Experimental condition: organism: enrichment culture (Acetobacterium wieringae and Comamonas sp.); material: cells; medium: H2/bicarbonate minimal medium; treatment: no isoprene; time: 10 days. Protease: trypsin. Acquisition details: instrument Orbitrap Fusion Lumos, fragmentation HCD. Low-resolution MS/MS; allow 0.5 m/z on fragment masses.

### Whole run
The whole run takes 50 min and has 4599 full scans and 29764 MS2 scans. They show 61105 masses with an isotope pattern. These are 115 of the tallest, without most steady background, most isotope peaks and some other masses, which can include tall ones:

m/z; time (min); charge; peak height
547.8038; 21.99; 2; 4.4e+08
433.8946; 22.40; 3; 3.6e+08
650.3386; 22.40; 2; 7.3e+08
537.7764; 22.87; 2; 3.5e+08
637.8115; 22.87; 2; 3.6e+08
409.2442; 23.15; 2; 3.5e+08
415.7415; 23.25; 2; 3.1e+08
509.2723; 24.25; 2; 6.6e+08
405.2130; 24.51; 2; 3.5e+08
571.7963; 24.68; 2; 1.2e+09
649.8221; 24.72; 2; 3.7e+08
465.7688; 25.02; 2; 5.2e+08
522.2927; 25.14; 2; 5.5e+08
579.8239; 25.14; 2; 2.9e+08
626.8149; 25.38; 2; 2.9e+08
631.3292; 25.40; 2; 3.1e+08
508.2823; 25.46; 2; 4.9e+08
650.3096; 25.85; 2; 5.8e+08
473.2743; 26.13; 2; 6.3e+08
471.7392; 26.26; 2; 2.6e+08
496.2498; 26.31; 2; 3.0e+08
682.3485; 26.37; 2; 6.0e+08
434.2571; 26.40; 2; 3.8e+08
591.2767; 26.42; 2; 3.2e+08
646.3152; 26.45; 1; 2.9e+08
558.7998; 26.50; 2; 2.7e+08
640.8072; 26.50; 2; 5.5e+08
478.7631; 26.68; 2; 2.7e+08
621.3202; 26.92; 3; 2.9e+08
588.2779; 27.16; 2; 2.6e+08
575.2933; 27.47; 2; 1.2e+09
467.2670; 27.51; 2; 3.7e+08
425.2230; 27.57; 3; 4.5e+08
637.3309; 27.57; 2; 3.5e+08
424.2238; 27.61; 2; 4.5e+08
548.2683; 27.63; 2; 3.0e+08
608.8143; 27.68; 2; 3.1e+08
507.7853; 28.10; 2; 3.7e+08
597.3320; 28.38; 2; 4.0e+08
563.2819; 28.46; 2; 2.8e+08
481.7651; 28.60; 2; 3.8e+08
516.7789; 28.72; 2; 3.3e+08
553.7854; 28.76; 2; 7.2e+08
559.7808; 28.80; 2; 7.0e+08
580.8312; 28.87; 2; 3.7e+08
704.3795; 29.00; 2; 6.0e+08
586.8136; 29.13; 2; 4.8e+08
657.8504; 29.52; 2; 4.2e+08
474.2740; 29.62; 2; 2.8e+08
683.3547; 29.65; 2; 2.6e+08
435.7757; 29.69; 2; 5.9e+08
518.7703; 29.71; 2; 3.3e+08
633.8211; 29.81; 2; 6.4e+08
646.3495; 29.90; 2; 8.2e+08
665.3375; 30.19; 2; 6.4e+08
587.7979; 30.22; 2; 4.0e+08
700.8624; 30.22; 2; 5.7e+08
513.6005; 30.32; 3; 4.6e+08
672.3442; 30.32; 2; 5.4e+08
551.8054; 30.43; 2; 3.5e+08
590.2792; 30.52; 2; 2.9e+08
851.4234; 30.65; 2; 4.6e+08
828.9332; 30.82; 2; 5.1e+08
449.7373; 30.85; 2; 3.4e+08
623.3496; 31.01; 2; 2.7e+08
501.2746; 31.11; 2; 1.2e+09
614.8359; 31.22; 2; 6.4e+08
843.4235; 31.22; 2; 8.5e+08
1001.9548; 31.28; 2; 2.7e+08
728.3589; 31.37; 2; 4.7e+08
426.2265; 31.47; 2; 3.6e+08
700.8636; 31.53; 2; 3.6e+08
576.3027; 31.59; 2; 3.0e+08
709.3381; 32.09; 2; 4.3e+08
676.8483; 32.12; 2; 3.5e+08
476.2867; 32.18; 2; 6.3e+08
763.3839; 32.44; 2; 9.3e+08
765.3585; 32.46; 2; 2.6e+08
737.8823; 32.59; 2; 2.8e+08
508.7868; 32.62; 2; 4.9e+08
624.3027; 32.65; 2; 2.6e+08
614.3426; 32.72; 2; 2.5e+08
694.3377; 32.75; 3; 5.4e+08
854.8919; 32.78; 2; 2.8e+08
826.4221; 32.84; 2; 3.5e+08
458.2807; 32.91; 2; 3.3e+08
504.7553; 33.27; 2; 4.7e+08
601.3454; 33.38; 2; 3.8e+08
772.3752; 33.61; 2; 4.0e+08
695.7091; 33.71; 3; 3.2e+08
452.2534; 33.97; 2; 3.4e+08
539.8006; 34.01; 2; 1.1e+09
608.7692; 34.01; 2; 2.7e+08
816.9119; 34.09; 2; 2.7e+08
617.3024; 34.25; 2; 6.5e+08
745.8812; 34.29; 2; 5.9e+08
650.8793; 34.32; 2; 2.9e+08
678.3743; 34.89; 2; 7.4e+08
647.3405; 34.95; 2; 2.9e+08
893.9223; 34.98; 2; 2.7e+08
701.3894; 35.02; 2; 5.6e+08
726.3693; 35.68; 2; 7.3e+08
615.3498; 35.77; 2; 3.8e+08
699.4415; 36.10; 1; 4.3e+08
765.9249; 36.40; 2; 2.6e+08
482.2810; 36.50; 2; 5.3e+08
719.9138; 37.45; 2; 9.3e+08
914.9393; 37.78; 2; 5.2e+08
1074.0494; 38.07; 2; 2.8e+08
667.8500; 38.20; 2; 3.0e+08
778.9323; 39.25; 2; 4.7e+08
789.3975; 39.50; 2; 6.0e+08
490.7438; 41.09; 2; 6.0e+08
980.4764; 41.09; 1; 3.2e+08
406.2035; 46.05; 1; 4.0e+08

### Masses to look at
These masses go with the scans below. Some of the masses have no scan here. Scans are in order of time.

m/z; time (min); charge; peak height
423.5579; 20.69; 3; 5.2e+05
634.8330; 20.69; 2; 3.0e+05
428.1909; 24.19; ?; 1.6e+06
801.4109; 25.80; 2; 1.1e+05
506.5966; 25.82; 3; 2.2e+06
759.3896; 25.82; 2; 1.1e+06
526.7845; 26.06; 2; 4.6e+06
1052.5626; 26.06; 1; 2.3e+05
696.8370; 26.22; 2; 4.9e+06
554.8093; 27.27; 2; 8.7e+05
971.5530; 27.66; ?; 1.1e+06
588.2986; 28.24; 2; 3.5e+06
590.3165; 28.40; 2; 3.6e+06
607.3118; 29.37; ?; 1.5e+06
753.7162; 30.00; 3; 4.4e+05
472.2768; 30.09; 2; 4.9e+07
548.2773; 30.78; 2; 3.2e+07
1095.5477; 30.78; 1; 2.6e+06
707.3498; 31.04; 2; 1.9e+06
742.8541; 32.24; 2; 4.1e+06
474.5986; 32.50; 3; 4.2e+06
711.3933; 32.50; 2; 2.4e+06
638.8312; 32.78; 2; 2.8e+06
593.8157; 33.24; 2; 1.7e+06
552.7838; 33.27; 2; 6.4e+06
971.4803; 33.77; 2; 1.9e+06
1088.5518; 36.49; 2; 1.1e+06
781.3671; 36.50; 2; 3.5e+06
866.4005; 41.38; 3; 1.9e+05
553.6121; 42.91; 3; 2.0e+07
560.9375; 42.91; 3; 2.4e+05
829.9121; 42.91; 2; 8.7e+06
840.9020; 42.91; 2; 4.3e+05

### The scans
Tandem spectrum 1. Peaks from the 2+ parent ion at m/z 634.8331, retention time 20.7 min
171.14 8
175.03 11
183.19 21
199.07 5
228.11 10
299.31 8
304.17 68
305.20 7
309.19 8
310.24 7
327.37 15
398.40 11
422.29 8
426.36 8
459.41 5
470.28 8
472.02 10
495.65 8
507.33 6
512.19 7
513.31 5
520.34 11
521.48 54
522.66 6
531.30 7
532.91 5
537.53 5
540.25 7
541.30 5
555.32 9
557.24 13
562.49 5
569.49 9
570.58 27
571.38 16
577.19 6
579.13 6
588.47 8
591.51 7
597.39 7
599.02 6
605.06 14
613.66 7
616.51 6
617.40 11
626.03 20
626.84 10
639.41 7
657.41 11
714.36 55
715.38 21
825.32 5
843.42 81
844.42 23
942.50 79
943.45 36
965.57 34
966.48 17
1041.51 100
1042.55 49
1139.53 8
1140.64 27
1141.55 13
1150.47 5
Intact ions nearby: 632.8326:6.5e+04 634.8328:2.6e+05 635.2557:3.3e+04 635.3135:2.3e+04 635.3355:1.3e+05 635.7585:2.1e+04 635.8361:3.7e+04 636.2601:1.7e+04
Ion assignments: 175.03 (y1), 304.17 (y2), 520.34 (y4), 657.41 (y5), 714.36 (y6), 843.42 (y7), 422.29 (y7^2+), 942.50 (y8), 472.02 (y8^2+), 1041.51 (y9), 521.48 (y9^2+), 1140.64 (y10), 228.11 (b2), 327.37 (b3), 426.36 (b4), 555.32 (b5), 965.57 (b9), 639.41 (y5-H2O), 825.32 (y7-H2O), 309.19 (b3-H2O), 537.53 (b5-H2O), 299.31 (a3), 398.40 (a4), 626.03 (parent-H2O^2+), 715.38 (y6 isotope), 844.42 (y7 isotope), 943.45 (y8 isotope), 966.48 (b9 isotope), 1042.55 (y9 isotope), 1141.55 (y10 isotope)
Leading candidate: KVVVEGHTDER
Match confidence: 0.99
Other contenders: none in contention

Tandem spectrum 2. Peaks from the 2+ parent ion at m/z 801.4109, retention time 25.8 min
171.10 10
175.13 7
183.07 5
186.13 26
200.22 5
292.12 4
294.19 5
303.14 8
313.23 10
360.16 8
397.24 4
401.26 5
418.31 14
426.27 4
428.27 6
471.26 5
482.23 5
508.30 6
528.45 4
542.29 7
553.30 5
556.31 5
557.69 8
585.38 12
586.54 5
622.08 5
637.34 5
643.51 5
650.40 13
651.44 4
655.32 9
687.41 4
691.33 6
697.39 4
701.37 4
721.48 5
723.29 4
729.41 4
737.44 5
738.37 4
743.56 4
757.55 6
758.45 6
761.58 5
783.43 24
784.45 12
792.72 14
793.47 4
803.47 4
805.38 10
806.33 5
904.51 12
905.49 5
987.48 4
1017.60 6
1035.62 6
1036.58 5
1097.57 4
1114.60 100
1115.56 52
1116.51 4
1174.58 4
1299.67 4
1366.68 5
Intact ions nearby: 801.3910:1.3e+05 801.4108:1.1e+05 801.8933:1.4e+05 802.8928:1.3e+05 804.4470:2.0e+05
Ion assignments: 729.41 (y7), 1174.58 (y11), 737.44 (y14^2+), 313.23 (b3), 428.27 (b4), 542.29 (b5), 758.45 (b7), 987.48 (b9), 183.07 (b2-NH3), 1366.68 (b13-H2O), 792.72 (parent-H2O^2+)
Leading candidate: KAIDNTDDNLNAVAK
Match confidence: 0.90
Other contenders: none in contention

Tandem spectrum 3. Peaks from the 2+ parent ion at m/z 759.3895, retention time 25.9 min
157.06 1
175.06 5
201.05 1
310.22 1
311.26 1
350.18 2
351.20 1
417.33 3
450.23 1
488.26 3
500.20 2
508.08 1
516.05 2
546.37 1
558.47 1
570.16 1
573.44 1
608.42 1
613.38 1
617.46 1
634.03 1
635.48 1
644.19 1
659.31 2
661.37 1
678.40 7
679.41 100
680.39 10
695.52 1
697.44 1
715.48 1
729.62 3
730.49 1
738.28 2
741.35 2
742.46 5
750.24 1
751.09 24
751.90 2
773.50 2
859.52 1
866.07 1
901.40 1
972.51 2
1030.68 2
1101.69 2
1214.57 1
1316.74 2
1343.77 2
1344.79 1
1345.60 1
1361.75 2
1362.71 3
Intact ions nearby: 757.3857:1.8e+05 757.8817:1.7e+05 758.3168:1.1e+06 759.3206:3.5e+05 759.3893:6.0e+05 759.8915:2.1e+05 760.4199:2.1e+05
Ion assignments: 175.06 (y1), 488.26 (y4), 972.51 (y8), 1361.75 (y11), 417.33 (b3), 1030.68 (b8)
Leading candidate: RMEEINKELAER
Match confidence: 0.99
Other contenders: none in contention

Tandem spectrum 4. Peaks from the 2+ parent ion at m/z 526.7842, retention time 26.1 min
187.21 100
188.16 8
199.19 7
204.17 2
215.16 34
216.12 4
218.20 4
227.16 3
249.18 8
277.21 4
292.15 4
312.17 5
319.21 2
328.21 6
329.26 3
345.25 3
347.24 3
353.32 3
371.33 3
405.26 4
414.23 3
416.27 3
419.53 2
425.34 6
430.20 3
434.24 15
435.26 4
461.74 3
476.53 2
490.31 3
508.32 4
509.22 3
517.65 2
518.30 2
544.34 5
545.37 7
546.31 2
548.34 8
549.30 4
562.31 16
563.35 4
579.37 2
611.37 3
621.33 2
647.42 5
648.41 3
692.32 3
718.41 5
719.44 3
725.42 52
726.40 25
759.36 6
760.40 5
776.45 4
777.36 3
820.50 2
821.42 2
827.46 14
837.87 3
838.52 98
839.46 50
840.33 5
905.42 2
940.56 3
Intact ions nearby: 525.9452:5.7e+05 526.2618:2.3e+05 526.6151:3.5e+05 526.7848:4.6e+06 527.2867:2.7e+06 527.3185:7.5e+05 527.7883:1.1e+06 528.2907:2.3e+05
Ion assignments: 218.20 (y2), 347.24 (y3), 434.24 (y4), 562.31 (y5), 725.42 (y6), 838.52 (y7), 215.16 (b2), 328.21 (b3), 416.27 (y4-H2O), 544.34 (y5-H2O), 820.50 (y7-H2O), 187.21 (a2), 435.26 (y4 isotope), 563.35 (y5 isotope), 726.40 (y6 isotope), 839.46 (y7 isotope)
Leading candidate: TIIYQSEAK
Match confidence: 0.99
Other contenders: none in contention

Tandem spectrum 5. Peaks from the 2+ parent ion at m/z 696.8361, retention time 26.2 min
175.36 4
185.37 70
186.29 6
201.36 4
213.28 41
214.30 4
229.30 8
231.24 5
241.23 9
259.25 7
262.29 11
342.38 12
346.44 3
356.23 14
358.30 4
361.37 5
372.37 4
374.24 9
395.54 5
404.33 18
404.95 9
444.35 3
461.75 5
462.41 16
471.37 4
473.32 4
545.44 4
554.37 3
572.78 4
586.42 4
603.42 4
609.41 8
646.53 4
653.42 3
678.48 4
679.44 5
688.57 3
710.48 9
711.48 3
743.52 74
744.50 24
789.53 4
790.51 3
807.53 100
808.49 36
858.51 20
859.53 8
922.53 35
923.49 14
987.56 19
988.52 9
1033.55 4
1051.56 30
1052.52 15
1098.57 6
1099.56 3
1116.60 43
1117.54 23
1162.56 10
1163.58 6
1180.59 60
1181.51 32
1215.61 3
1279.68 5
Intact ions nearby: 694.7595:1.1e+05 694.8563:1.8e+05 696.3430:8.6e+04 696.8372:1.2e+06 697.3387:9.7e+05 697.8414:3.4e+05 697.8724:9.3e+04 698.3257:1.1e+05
Ion assignments: 175.36 (y1), 262.29 (y2), 361.37 (y3), 462.41 (y4), 609.41 (y5), 710.48 (y6), 807.53 (y7), 404.33 (y7^2+), 922.53 (y8), 461.75 (y8^2+), 1051.56 (y9), 1180.59 (y10), 1279.68 (y11), 213.28 (b2), 342.38 (b3), 471.37 (b4), 586.42 (b5), 444.35 (y4-H2O), 789.53 (y7-H2O), 1033.55 (y9-H2O), 1162.56 (y10-H2O), 185.37 (a2), 711.48 (y6 isotope), 808.49 (y7 isotope), 923.49 (y8 isotope), 1052.52 (y9 isotope), 1181.51 (y10 isotope)
Leading candidate: LVEEDPTM[Oxidation]TVSR
Match confidence: 0.99
Other contenders: none in contention

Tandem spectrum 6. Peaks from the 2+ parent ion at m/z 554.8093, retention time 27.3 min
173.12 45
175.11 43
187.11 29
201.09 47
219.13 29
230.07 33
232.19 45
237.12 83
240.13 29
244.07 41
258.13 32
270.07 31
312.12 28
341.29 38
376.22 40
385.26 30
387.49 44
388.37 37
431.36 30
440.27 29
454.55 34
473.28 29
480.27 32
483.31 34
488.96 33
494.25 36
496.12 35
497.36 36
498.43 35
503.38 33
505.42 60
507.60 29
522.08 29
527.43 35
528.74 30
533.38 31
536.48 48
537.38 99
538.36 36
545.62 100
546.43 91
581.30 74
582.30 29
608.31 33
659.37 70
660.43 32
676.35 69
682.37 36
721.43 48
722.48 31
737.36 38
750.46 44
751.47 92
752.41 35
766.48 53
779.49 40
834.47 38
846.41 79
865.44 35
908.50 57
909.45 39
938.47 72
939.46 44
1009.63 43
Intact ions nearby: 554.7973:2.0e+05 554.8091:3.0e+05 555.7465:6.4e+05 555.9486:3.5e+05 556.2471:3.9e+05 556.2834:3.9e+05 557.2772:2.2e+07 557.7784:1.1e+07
Ion assignments: 766.48 (y6), 440.27 (y7^2+), 497.36 (y8^2+), 230.07 (b2), 480.27 (b4), 608.31 (b5), 721.43 (b6), 834.47 (b7), 545.62 (parent-H2O^2+)
Leading candidate: N[Deamidated]NIHQLIQK
Match confidence: 0.85
Other contenders: NN[Deamidated]IHQLIQK - 0.10
Positional isomers that this scan does not fully resolve.

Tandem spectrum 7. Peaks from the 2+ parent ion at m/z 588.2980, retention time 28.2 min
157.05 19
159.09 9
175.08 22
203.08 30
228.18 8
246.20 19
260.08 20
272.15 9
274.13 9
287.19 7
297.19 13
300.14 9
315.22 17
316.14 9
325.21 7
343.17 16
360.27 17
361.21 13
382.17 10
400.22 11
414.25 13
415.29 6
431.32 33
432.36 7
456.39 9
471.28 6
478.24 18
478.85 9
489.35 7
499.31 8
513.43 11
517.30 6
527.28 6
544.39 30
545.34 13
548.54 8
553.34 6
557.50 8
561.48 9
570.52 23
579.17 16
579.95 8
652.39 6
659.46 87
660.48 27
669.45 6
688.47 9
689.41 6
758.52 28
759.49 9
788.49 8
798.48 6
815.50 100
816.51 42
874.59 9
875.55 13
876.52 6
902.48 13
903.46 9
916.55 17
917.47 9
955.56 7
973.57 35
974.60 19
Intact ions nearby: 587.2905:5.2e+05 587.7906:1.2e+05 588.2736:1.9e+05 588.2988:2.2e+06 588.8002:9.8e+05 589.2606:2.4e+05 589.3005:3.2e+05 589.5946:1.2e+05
Ion assignments: 246.20 (y2), 360.27 (y3), 431.32 (y4), 544.39 (y5), 659.46 (y6), 758.52 (y7), 815.50 (y8), 916.55 (y9), 973.57 (y10), 203.08 (b2), 260.08 (b3), 361.21 (b4), 517.30 (b6), 228.18 (y2-H2O), 414.25 (y4-NH3), 527.28 (y5-NH3), 955.56 (y10-H2O), 343.17 (b4-H2O), 400.22 (b5-H2O), 499.31 (b6-H2O), 175.08 (a2), 489.35 (a6), 902.48 (a10), 432.36 (y4 isotope), 545.34 (y5 isotope), 660.48 (y6 isotope), 759.49 (y7 isotope), 917.47 (y9 isotope), 974.60 (y10 isotope)
Leading candidate: SDGTGVDIANVK
Match confidence: 0.99
Other contenders: none in contention

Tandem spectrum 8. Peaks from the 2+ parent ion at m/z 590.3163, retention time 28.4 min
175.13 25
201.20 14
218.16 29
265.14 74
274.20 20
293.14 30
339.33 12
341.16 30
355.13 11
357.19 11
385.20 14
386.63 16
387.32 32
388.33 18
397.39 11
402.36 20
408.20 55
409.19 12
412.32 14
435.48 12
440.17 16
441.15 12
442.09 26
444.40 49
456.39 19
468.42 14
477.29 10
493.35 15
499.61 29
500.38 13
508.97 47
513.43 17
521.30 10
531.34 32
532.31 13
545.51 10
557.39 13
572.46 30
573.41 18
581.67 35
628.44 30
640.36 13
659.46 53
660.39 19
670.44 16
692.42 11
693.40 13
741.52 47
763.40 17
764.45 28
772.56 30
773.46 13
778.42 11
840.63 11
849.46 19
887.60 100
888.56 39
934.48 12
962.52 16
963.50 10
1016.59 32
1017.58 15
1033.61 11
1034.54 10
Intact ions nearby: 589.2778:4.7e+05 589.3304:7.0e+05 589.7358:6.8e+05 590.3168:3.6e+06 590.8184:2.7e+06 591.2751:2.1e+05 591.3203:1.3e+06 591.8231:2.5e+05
Ion assignments: 218.16 (y2), 402.36 (y4), 531.34 (y5), 659.46 (y6), 772.56 (y7), 887.60 (y8), 444.40 (y8^2+), 1016.59 (y9), 508.97 (y9^2+), 293.14 (b2), 408.20 (b3), 521.30 (b4), 778.42 (b6), 849.46 (b7), 962.52 (b8), 1033.61 (b9), 201.20 (y2-NH3), 265.14 (a2), 493.35 (a4), 581.67 (parent-H2O^2+), 409.19 (b3 isotope), 532.31 (y5 isotope), 660.39 (y6 isotope), 773.46 (y7 isotope), 888.56 (y8 isotope), 963.50 (b8 isotope), 1017.58 (y9 isotope)
Leading candidate: YEDLKEALAK
Match confidence: 0.99
Other contenders: none in contention

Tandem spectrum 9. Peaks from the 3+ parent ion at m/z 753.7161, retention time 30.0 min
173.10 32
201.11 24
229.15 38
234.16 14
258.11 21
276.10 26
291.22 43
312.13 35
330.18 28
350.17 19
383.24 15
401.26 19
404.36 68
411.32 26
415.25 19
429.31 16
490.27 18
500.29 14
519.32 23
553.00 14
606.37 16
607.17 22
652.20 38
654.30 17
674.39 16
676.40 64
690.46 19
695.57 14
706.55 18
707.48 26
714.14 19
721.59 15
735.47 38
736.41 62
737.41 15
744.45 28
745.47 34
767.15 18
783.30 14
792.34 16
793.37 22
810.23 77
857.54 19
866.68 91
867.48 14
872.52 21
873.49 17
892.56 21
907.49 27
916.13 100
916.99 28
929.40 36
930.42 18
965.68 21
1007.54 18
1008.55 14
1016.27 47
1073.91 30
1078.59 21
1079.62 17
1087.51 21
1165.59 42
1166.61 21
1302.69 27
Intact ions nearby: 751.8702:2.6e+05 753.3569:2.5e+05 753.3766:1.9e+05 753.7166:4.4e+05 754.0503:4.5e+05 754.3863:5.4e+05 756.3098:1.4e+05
Ion assignments: 276.10 (y2), 490.27 (y4), 793.37 (y7), 892.56 (y8), 1007.54 (y9), 1078.59 (y10), 1165.59 (y11), 1302.69 (y12), 652.20 (y12^2+), 810.23 (y15^2+), 866.68 (y16^2+), 916.13 (y17^2+), 965.68 (y18^2+), 1016.27 (y19^2+), 1073.91 (y20^2+), 229.15 (b2), 330.18 (b3), 429.31 (b4), 857.54 (y16-H2O^2+), 312.13 (b3-H2O), 411.32 (b4-H2O), 201.11 (a2), 401.26 (a4), 500.29 (a5), 1008.55 (y9 isotope), 1079.62 (y10 isotope), 1166.61 (y11 isotope)
Leading candidate: IDTVVISTQHSADVSSETIEK
Match confidence: 0.99
Other contenders: none in contention

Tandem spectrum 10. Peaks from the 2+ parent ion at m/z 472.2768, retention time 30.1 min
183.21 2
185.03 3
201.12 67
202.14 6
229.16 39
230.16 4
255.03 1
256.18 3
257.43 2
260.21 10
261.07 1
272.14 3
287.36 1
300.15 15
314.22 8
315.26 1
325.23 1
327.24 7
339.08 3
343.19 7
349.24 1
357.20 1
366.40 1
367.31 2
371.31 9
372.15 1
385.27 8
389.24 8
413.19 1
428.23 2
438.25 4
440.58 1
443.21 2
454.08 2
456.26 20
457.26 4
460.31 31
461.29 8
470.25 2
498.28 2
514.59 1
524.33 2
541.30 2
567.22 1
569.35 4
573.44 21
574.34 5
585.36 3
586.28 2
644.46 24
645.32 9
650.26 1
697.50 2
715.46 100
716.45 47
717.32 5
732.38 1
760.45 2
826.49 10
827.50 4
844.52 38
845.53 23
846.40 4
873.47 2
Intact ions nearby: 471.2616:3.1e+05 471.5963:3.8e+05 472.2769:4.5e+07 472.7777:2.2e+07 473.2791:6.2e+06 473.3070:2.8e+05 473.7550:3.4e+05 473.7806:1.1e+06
Ion assignments: 260.21 (y2), 389.24 (y3), 460.31 (y4), 573.44 (y5), 644.46 (y6), 715.46 (y7), 844.52 (y8), 229.16 (b2), 300.15 (b3), 443.21 (y4-NH3), 826.49 (y8-H2O), 201.12 (a2), 272.14 (a3), 343.19 (a4), 456.26 (a5), 371.31 (b4 or y3-H2O), 461.29 (y4 isotope), 574.34 (y5 isotope), 645.32 (y6 isotope), 716.45 (y7 isotope), 845.53 (y8 isotope)
Leading candidate: VEAAIAELK
Match confidence: 0.99
Other contenders: none in contention

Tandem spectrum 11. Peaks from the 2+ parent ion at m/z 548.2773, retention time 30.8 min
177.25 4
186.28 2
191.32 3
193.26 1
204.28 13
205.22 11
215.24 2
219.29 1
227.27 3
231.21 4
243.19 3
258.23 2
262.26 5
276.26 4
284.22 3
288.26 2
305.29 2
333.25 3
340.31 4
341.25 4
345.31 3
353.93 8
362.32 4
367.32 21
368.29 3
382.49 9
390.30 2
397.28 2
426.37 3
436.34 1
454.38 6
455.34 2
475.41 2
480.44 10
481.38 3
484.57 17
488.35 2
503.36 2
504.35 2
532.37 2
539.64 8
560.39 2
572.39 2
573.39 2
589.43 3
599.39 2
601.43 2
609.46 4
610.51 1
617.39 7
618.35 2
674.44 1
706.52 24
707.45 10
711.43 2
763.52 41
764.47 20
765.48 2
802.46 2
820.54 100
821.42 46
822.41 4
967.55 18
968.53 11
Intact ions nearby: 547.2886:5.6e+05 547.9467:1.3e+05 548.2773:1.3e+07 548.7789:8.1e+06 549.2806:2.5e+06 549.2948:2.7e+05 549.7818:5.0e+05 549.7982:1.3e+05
Ion assignments: 204.28 (y2), 367.32 (y3), 480.44 (y4), 609.46 (y5), 706.52 (y6), 353.93 (y6^2+), 763.52 (y7), 382.49 (y7^2+), 820.54 (y8), 967.55 (y9), 484.57 (y9^2+), 276.26 (b3), 333.25 (b4), 390.30 (b5), 186.28 (y2-H2O), 802.46 (y8-H2O), 258.23 (b3-H2O), 711.43 (b8-H2O), 362.32 (a5), 368.29 (y3 isotope), 481.38 (y4 isotope), 610.51 (y5 isotope), 707.45 (y6 isotope), 764.47 (y7 isotope), 821.42 (y8 isotope), 968.53 (y9 isotope)
Leading candidate: GAFGGPELYGK
Match confidence: 0.99
Other contenders: none in contention

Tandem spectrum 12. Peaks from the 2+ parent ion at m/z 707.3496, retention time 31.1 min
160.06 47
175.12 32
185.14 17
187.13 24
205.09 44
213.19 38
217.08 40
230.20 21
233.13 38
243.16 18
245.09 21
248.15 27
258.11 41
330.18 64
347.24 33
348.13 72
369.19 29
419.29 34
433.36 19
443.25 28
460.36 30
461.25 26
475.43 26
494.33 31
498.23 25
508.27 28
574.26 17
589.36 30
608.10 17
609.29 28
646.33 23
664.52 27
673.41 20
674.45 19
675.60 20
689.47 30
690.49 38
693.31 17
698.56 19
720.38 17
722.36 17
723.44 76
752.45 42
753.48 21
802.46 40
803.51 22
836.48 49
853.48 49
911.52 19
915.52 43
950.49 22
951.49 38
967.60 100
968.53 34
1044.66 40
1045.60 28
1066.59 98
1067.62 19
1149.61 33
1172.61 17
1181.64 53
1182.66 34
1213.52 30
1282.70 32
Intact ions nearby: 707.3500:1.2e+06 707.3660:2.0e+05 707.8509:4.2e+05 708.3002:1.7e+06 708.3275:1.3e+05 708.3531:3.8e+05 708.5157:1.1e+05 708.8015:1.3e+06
Ion assignments: 248.15 (y2), 347.24 (y3), 460.36 (y4), 589.36 (y5), 752.45 (y6), 853.48 (y7), 967.60 (y8), 1066.59 (y9), 1181.64 (y10), 1282.70 (y11), 233.13 (b2), 348.13 (b3), 230.20 (y2-H2O), 443.25 (y4-NH3), 950.49 (y8-NH3), 475.43 (y8-H2O^2+), 205.09 (a2), 330.18 (b3-H2O or y3-NH3), 698.56 (parent-H2O^2+), 753.48 (y6 isotope), 968.53 (y8 isotope), 1067.62 (y9 isotope), 1182.66 (y10 isotope)
Leading candidate: MTDVNTYEIVTK
Match confidence: 0.99
Other contenders: none in contention

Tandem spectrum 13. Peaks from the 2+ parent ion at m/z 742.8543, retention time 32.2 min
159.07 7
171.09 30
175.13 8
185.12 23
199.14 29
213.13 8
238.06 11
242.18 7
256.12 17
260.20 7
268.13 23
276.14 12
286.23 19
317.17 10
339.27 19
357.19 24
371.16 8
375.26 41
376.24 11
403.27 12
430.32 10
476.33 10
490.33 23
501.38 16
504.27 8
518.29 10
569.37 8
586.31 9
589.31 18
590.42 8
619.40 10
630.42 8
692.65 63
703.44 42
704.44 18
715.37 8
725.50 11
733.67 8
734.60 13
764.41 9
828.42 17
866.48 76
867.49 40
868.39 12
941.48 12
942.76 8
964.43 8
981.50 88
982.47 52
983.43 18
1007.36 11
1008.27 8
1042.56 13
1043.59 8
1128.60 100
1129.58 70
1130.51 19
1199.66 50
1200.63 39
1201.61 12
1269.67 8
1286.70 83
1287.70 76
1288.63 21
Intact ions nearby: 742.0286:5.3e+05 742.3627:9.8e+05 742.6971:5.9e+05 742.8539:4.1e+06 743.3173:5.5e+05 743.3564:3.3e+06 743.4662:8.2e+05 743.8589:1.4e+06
Ion assignments: 175.13 (y1), 276.14 (y2), 375.26 (y3), 490.33 (y4), 589.31 (y5), 703.44 (y6), 866.48 (y7), 981.50 (y8), 1128.60 (y9), 1199.66 (y10), 1286.70 (y11), 692.65 (y12^2+), 199.14 (b2), 286.23 (b3), 357.19 (b4), 504.27 (b5), 619.40 (b6), 1269.67 (y11-NH3), 268.13 (b3-H2O), 339.27 (b4-H2O), 764.41 (b7-H2O), 171.09 (a2), 476.33 (a5), 376.24 (y3 isotope), 590.42 (y5 isotope), 704.44 (y6 isotope), 867.49 (y7 isotope), 982.47 (y8 isotope), 1129.58 (y9 isotope), 1200.63 (y10 isotope), 1287.70 (y11 isotope)
Leading candidate: TPSAFDYNVDVTR
Match confidence: 0.99
Other contenders: none in contention

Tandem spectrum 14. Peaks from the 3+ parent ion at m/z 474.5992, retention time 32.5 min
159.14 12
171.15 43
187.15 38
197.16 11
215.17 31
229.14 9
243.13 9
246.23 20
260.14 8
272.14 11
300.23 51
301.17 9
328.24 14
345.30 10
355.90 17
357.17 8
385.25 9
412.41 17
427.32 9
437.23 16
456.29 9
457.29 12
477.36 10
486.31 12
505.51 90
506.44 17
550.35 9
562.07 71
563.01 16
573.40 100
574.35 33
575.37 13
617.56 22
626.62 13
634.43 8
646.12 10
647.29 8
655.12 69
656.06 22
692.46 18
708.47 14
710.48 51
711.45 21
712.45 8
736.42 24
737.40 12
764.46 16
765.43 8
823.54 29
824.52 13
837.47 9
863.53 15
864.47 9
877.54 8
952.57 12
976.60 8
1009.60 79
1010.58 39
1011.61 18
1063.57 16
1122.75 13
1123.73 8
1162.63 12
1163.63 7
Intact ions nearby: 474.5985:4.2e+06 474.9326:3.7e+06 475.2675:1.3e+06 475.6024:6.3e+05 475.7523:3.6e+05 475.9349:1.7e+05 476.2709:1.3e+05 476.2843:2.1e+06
Ion assignments: 246.23 (y2), 345.30 (y3), 573.40 (y5), 710.48 (y6), 355.90 (y6^2+), 823.54 (y7), 412.41 (y7^2+), 952.57 (y8), 1009.60 (y9), 505.51 (y9^2+), 1122.75 (y10), 562.07 (y10^2+), 626.62 (y11^2+), 655.12 (y12^2+), 437.23 (y12^3+), 171.15 (b2), 712.45 (b7), 357.17 (b7^2+), 328.24 (y3-NH3), 617.56 (y11-H2O^2+), 272.14 (a3), 385.25 (a4), 300.23 (b3 or b6^2+), 574.35 (y5 isotope), 711.45 (y6 isotope), 824.52 (y7 isotope), 1010.58 (y9 isotope), 1123.73 (y10 isotope)
Leading candidate: LGEIGEIHPMVVK
Match confidence: 0.99
Other contenders: none in contention

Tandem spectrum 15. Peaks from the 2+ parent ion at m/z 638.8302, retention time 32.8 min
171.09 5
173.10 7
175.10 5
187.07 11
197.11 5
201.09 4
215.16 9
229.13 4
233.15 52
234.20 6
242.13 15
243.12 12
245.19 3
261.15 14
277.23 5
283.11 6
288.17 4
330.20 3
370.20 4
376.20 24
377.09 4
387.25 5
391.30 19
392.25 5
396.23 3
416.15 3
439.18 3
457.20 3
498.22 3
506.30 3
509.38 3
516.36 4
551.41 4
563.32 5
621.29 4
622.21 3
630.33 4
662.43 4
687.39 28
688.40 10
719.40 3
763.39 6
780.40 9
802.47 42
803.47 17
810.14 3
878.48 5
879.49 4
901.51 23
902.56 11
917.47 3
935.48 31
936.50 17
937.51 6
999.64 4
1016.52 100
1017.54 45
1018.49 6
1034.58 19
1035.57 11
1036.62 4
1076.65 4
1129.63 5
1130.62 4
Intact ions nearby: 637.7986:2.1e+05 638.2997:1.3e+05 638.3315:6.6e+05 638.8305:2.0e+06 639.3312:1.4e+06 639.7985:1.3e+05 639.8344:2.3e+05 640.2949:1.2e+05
Ion assignments: 175.10 (y1), 288.17 (y2), 387.25 (y3), 516.36 (y4), 687.39 (y6), 802.47 (y7), 901.51 (y8), 1016.52 (y9), 1129.63 (y10), 261.15 (b2), 376.20 (b3), 370.20 (y3-NH3), 498.22 (y4-H2O), 457.20 (b4-H2O), 233.15 (a2), 377.09 (b3 isotope), 688.40 (y6 isotope), 803.47 (y7 isotope), 902.56 (y8 isotope), 1017.54 (y9 isotope), 1130.62 (y10 isotope)
Leading candidate: FIDVDGNEVIR
Match confidence: 0.99
Other contenders: none in contention

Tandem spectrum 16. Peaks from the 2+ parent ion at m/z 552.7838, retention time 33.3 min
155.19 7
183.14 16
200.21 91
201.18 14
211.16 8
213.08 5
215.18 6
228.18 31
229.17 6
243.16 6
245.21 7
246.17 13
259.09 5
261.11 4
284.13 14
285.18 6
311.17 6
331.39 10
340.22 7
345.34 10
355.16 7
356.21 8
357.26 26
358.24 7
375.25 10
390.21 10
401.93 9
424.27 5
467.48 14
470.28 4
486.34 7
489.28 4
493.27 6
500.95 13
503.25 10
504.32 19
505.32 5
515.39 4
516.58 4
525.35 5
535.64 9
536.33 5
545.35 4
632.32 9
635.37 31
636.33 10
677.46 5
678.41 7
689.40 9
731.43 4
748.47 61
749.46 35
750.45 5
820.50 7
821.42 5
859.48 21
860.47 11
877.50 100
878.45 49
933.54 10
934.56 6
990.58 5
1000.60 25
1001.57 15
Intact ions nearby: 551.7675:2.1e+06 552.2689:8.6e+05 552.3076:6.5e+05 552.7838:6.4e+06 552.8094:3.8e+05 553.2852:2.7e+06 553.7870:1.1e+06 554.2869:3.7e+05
Ion assignments: 246.17 (y2), 375.25 (y3), 504.32 (y4), 635.37 (y5), 748.47 (y6), 877.50 (y7), 990.58 (y8), 228.18 (b2), 357.26 (b3), 470.28 (b4), 859.48 (b7), 486.34 (y4-H2O), 731.43 (y6-NH3), 211.16 (b2-NH3), 340.22 (b3-NH3), 200.21 (a2), 505.32 (y4 isotope), 636.33 (y5 isotope), 749.46 (y6 isotope), 878.45 (y7 isotope)
Leading candidate: NLELMEEVK
Match confidence: 0.99
Other contenders: none in contention

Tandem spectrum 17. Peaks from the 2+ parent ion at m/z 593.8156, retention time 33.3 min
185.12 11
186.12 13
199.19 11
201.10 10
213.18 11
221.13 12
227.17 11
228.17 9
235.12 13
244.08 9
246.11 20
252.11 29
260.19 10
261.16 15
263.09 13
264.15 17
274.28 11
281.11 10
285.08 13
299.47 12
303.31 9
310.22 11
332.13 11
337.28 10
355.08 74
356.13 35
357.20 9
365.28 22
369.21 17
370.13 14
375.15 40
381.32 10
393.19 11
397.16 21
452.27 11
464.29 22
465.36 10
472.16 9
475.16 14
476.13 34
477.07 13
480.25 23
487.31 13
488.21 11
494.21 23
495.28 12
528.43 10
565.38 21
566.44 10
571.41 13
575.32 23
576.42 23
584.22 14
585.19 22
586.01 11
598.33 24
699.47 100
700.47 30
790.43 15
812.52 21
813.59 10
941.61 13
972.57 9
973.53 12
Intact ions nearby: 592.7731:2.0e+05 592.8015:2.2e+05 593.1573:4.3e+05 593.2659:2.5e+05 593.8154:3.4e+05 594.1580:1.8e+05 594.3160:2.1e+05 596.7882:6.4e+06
Ion assignments: 303.31 (y2), 487.31 (y4), 699.47 (y6), 812.52 (y7), 941.61 (y8), 246.11 (b2), 375.15 (b3), 488.21 (b4), 700.47 (y6 isotope), 813.59 (y7 isotope)
Leading candidate: [Carbamyl]-AMEIPDAIRK
Match confidence: 0.80
Other contenders: none in contention

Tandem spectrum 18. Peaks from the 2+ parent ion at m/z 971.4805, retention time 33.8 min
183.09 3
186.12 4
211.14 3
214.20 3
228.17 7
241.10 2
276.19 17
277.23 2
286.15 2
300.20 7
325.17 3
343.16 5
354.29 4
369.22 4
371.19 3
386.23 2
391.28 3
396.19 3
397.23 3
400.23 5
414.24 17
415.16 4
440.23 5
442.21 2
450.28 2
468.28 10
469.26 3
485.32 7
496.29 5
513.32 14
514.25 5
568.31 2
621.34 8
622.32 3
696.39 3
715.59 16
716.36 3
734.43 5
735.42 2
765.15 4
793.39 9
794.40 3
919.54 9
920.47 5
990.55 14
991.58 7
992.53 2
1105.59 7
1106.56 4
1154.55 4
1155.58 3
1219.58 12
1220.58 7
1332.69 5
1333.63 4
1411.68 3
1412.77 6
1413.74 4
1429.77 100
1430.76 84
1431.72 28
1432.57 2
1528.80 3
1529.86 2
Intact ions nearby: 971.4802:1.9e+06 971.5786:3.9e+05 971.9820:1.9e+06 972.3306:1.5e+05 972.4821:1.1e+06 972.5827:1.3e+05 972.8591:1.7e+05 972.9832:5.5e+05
Ion assignments: 276.19 (y2), 391.28 (y3), 621.34 (y5), 734.43 (y6), 919.54 (y8), 990.55 (y9), 1105.59 (y10), 1219.58 (y11), 1332.69 (y12), 1429.77 (y13), 715.59 (y13^2+), 1528.80 (y14), 300.20 (b3), 414.24 (b4), 513.32 (b5), 1411.68 (y13-H2O), 1412.77 (y13-NH3), 396.19 (b4-H2O), 496.29 (b5-NH3), 386.23 (a4), 485.32 (a5), 415.16 (b4 isotope), 514.25 (b5 isotope), 622.32 (y5 isotope), 735.42 (y6 isotope), 920.47 (y8 isotope), 991.58 (y9 isotope), 1106.56 (y10 isotope), 1220.58 (y11 isotope), 1333.63 (y12 isotope), 1413.74 (y13-NH3 isotope), 1430.76 (y13 isotope), 1529.86 (y14 isotope)
Leading candidate: ADLNVPLNDAGQITEDTR
Match confidence: 0.99
Other contenders: none in contention

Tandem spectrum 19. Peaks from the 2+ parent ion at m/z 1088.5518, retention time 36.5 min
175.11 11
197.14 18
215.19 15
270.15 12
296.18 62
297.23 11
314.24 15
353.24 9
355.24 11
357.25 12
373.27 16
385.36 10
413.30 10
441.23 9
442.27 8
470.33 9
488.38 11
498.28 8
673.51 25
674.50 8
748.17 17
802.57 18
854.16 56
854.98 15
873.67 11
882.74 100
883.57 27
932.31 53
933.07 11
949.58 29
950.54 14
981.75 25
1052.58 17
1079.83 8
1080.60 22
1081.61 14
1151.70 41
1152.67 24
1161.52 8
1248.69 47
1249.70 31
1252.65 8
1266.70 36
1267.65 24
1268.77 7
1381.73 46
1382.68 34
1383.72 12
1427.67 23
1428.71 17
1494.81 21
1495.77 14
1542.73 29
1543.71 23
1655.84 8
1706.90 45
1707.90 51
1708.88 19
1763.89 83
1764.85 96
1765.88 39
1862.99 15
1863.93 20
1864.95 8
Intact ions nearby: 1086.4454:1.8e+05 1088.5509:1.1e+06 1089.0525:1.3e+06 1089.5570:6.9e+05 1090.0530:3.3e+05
Ion assignments: 175.11 (y1), 373.27 (y3), 488.38 (y4), 673.51 (y6), 802.57 (y7), 949.58 (y8), 1080.60 (y9), 1151.70 (y10), 1266.70 (y11), 1381.73 (y12), 1494.81 (y13), 748.17 (y13^2+), 1706.90 (y15), 854.16 (y15^2+), 1763.89 (y16), 882.74 (y16^2+), 1862.99 (y17), 932.31 (y17^2+), 981.75 (y18^2+), 215.19 (b2), 314.24 (b3), 413.30 (b4), 470.33 (b5), 355.24 (y3-H2O), 873.67 (y16-H2O^2+), 197.14 (b2-H2O), 296.18 (b3-H2O), 1542.73 (b15-H2O), 385.36 (a4), 1079.83 (parent-H2O^2+), 674.50 (y6 isotope), 950.54 (y8 isotope), 1081.61 (y9 isotope), 1152.67 (y10 isotope), 1267.65 (y11 isotope), 1382.68 (y12 isotope), 1495.77 (y13 isotope), 1543.71 (b15-H2O isotope), 1707.90 (y15 isotope), 1764.85 (y16 isotope), 1863.93 (y17 isotope)
Leading candidate: ITVVGPDIDDAMFEGKDVVR
Match confidence: 0.99
Other contenders: none in contention

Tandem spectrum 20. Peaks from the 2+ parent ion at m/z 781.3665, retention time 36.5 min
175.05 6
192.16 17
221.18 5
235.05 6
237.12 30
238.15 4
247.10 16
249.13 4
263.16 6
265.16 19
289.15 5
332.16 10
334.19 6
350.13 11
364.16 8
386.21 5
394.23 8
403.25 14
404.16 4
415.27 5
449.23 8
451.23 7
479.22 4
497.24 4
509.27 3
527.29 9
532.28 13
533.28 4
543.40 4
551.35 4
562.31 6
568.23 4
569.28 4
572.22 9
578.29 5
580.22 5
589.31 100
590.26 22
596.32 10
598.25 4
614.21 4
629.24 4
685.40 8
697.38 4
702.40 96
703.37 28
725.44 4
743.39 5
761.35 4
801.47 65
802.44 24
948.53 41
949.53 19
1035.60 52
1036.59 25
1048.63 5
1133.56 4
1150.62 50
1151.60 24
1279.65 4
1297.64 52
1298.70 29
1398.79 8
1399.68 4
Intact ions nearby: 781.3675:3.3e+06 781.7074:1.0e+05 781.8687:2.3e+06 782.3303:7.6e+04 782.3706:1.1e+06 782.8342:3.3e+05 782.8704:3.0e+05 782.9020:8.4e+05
Ion assignments: 175.05 (y1), 289.15 (y2), 403.25 (y3), 532.28 (y4), 589.31 (y5), 702.40 (y6), 801.47 (y7), 948.53 (y8), 1035.60 (y9), 1150.62 (y10), 1297.64 (y11), 1398.79 (y12), 265.16 (b2), 527.29 (b4), 614.21 (b5), 761.35 (b6), 386.21 (y3-NH3), 572.22 (y5-NH3), 685.40 (y6-NH3), 1133.56 (y10-NH3), 1279.65 (y11-H2O), 247.10 (b2-H2O), 394.23 (b3-H2O), 509.27 (b4-H2O), 596.32 (b5-H2O), 743.39 (b6-H2O), 237.12 (a2), 404.16 (y3 isotope), 533.28 (y4 isotope), 590.26 (y5 isotope), 703.37 (y6 isotope), 802.44 (y7 isotope), 949.53 (y8 isotope), 1036.59 (y9 isotope), 1151.60 (y10 isotope), 1298.70 (y11 isotope), 1399.68 (y12 isotope)
Leading candidate: YTFDSFVIGENNR
Match confidence: 0.99
Other contenders: none in contention

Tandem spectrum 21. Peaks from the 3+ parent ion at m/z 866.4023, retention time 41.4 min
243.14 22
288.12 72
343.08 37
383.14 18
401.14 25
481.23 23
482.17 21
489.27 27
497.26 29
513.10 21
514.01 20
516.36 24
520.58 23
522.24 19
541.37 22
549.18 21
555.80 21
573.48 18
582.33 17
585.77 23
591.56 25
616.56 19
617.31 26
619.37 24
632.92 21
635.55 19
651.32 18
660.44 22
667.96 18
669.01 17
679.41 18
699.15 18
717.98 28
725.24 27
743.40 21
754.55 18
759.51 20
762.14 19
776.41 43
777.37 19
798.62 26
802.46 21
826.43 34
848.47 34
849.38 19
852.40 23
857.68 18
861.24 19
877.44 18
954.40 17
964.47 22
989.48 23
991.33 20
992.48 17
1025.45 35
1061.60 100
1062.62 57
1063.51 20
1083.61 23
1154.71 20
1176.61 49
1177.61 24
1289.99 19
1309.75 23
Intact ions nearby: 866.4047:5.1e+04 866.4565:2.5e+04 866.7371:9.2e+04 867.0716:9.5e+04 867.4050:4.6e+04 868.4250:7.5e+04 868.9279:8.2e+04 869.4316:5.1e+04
Ion assignments: 489.27 (y5), 776.41 (y8), 877.44 (y9), 964.47 (y10), 1061.60 (y11), 1176.61 (y12), 1025.45 (y20^2+), 288.12 (b3), 401.14 (b4), 759.51 (b7), 861.24 (b16^2+), 1083.61 (b21^2+), 383.14 (b4-H2O), 777.37 (y8 isotope), 1062.62 (y11 isotope), 1177.61 (y12 isotope)
Leading candidate: GVMIFPNMMGETLDPSTGDDGLTAK
Match confidence: 0.90
Other contenders: none in contention

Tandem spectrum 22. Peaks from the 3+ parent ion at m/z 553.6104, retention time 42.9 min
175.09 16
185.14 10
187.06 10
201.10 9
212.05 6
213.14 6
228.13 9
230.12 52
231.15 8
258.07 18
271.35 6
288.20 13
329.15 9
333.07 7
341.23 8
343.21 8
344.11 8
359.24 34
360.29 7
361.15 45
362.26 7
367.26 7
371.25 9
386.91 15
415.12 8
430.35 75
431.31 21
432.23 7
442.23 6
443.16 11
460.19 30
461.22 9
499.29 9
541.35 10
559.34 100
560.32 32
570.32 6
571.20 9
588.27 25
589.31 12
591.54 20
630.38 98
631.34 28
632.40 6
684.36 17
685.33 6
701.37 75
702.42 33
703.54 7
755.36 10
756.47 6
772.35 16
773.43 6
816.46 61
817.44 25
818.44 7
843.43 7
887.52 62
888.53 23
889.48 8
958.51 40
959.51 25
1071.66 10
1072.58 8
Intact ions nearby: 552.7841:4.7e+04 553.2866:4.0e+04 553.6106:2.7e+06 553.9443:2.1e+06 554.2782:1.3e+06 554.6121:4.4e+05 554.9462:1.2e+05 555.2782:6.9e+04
Ion assignments: 175.09 (y1), 288.20 (y2), 359.24 (y3), 430.35 (y4), 559.34 (y5), 630.38 (y6), 816.46 (y8), 887.52 (y9), 958.51 (y10), 1071.66 (y11), 230.12 (b2), 361.15 (b3), 460.19 (b4), 588.27 (b5), 772.35 (b7), 843.43 (b8), 341.23 (y3-H2O), 541.35 (y5-H2O), 591.54 (y12-H2O^2+), 212.05 (b2-H2O), 343.21 (b3-H2O), 442.23 (b4-H2O), 443.16 (b4-NH3), 570.32 (b5-H2O), 571.20 (b5-NH3), 755.36 (b7-NH3), 333.07 (a3), 684.36 (b6-NH3 or y7-NH3), 701.37 (y7 or b6), 360.29 (y3 isotope), 362.26 (b3 isotope), 431.31 (y4 isotope), 461.22 (b4 isotope), 560.32 (y5 isotope), 589.31 (b5 isotope), 631.34 (y6 isotope), 756.47 (b7-NH3 isotope), 773.43 (b7 isotope), 817.44 (y8 isotope), 888.53 (y9 isotope), 959.51 (y10 isotope), 1072.58 (y11 isotope)
Leading candidate: DNMVQIAADAAEAAIR
Match confidence: 0.99
Other contenders: none in contention

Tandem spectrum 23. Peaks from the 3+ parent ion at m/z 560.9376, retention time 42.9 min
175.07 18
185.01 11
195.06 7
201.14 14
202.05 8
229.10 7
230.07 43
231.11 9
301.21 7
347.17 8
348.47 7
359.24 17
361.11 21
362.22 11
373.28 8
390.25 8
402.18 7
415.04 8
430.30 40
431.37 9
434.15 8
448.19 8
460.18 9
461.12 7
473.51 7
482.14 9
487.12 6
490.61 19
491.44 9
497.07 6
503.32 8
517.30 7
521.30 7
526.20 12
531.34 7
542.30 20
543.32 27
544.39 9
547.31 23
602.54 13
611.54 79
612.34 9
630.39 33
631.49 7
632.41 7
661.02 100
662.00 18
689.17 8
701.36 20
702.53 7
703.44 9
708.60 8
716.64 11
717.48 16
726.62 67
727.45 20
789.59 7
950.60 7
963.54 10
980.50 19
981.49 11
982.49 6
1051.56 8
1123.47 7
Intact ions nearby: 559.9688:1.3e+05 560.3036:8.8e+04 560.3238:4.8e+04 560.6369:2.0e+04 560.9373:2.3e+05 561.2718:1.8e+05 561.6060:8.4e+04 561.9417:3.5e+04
Relative to scan 22, the neutral mass is about 21.98 Da heavier. Recurring here: scan 22's b2, b3, b4, y1, y3, y4 and y6.
Ion assignments: 175.07 (y1), 359.24 (y3), 430.30 (y4), 630.39 (y6), 547.31 (y11^2+), 611.54 (y12^2+), 661.02 (y13^2+), 726.62 (y14^2+), 230.07 (b2), 361.11 (b3), 460.18 (b4), 1051.56 (b10), 526.20 (b10^2+), 542.30 (y5-NH3), 602.54 (y12-H2O^2+), 717.48 (y14-H2O^2+), 517.30 (b10-H2O^2+), 490.61 (y10^2+ or b9^2+), 701.36 (y7 or b6), 980.50 (y10 or b9), 431.37 (y4 isotope), 631.49 (y6 isotope)
Leading candidate: DNMVQIAADAAEAAIR, carrying a sodium ion in place of a proton (+21.982 Da) at an undetermined site
Match confidence: 0.90
Other contenders: none in contention

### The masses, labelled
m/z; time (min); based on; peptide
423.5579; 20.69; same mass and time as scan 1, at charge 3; KVVVEGHTDER
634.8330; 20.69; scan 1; KVVVEGHTDER
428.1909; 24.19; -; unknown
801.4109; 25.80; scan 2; KAIDNTDDNLNAVAK
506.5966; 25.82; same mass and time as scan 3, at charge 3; RMEEINKELAER
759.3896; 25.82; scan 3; RMEEINKELAER
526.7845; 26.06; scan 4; TIIYQSEAK
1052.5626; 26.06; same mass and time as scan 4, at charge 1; TIIYQSEAK
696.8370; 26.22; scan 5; LVEEDPTM[Oxidation]TVSR
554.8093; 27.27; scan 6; N[Deamidated]NIHQLIQK (site uncertain)
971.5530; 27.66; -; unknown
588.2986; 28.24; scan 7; SDGTGVDIANVK
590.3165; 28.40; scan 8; YEDLKEALAK
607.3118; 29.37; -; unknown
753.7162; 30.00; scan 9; IDTVVISTQHSADVSSETIEK
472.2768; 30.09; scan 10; VEAAIAELK
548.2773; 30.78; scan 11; GAFGGPELYGK
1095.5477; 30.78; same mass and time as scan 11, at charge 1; GAFGGPELYGK
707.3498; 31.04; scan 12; MTDVNTYEIVTK
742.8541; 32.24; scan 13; TPSAFDYNVDVTR
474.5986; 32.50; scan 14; LGEIGEIHPMVVK
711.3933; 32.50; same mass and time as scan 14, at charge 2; LGEIGEIHPMVVK
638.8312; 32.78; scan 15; FIDVDGNEVIR
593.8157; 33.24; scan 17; [Carbamyl]-AMEIPDAIRK (uncertain)
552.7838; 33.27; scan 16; NLELMEEVK
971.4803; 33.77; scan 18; ADLNVPLNDAGQITEDTR
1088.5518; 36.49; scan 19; ITVVGPDIDDAMFEGKDVVR
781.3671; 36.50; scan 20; YTFDSFVIGENNR
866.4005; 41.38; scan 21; GVMIFPNMMGETLDPSTGDDGLTAK
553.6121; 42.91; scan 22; DNMVQIAADAAEAAIR
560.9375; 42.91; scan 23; DNMVQIAADAAEAAIR with a sodium ion in place of a proton (+21.982 Da) (unlocalised)
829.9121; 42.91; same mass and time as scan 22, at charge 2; DNMVQIAADAAEAAIR
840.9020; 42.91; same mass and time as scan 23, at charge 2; DNMVQIAADAAEAAIR with a sodium ion in place of a proton (+21.982 Da) (unlocalised)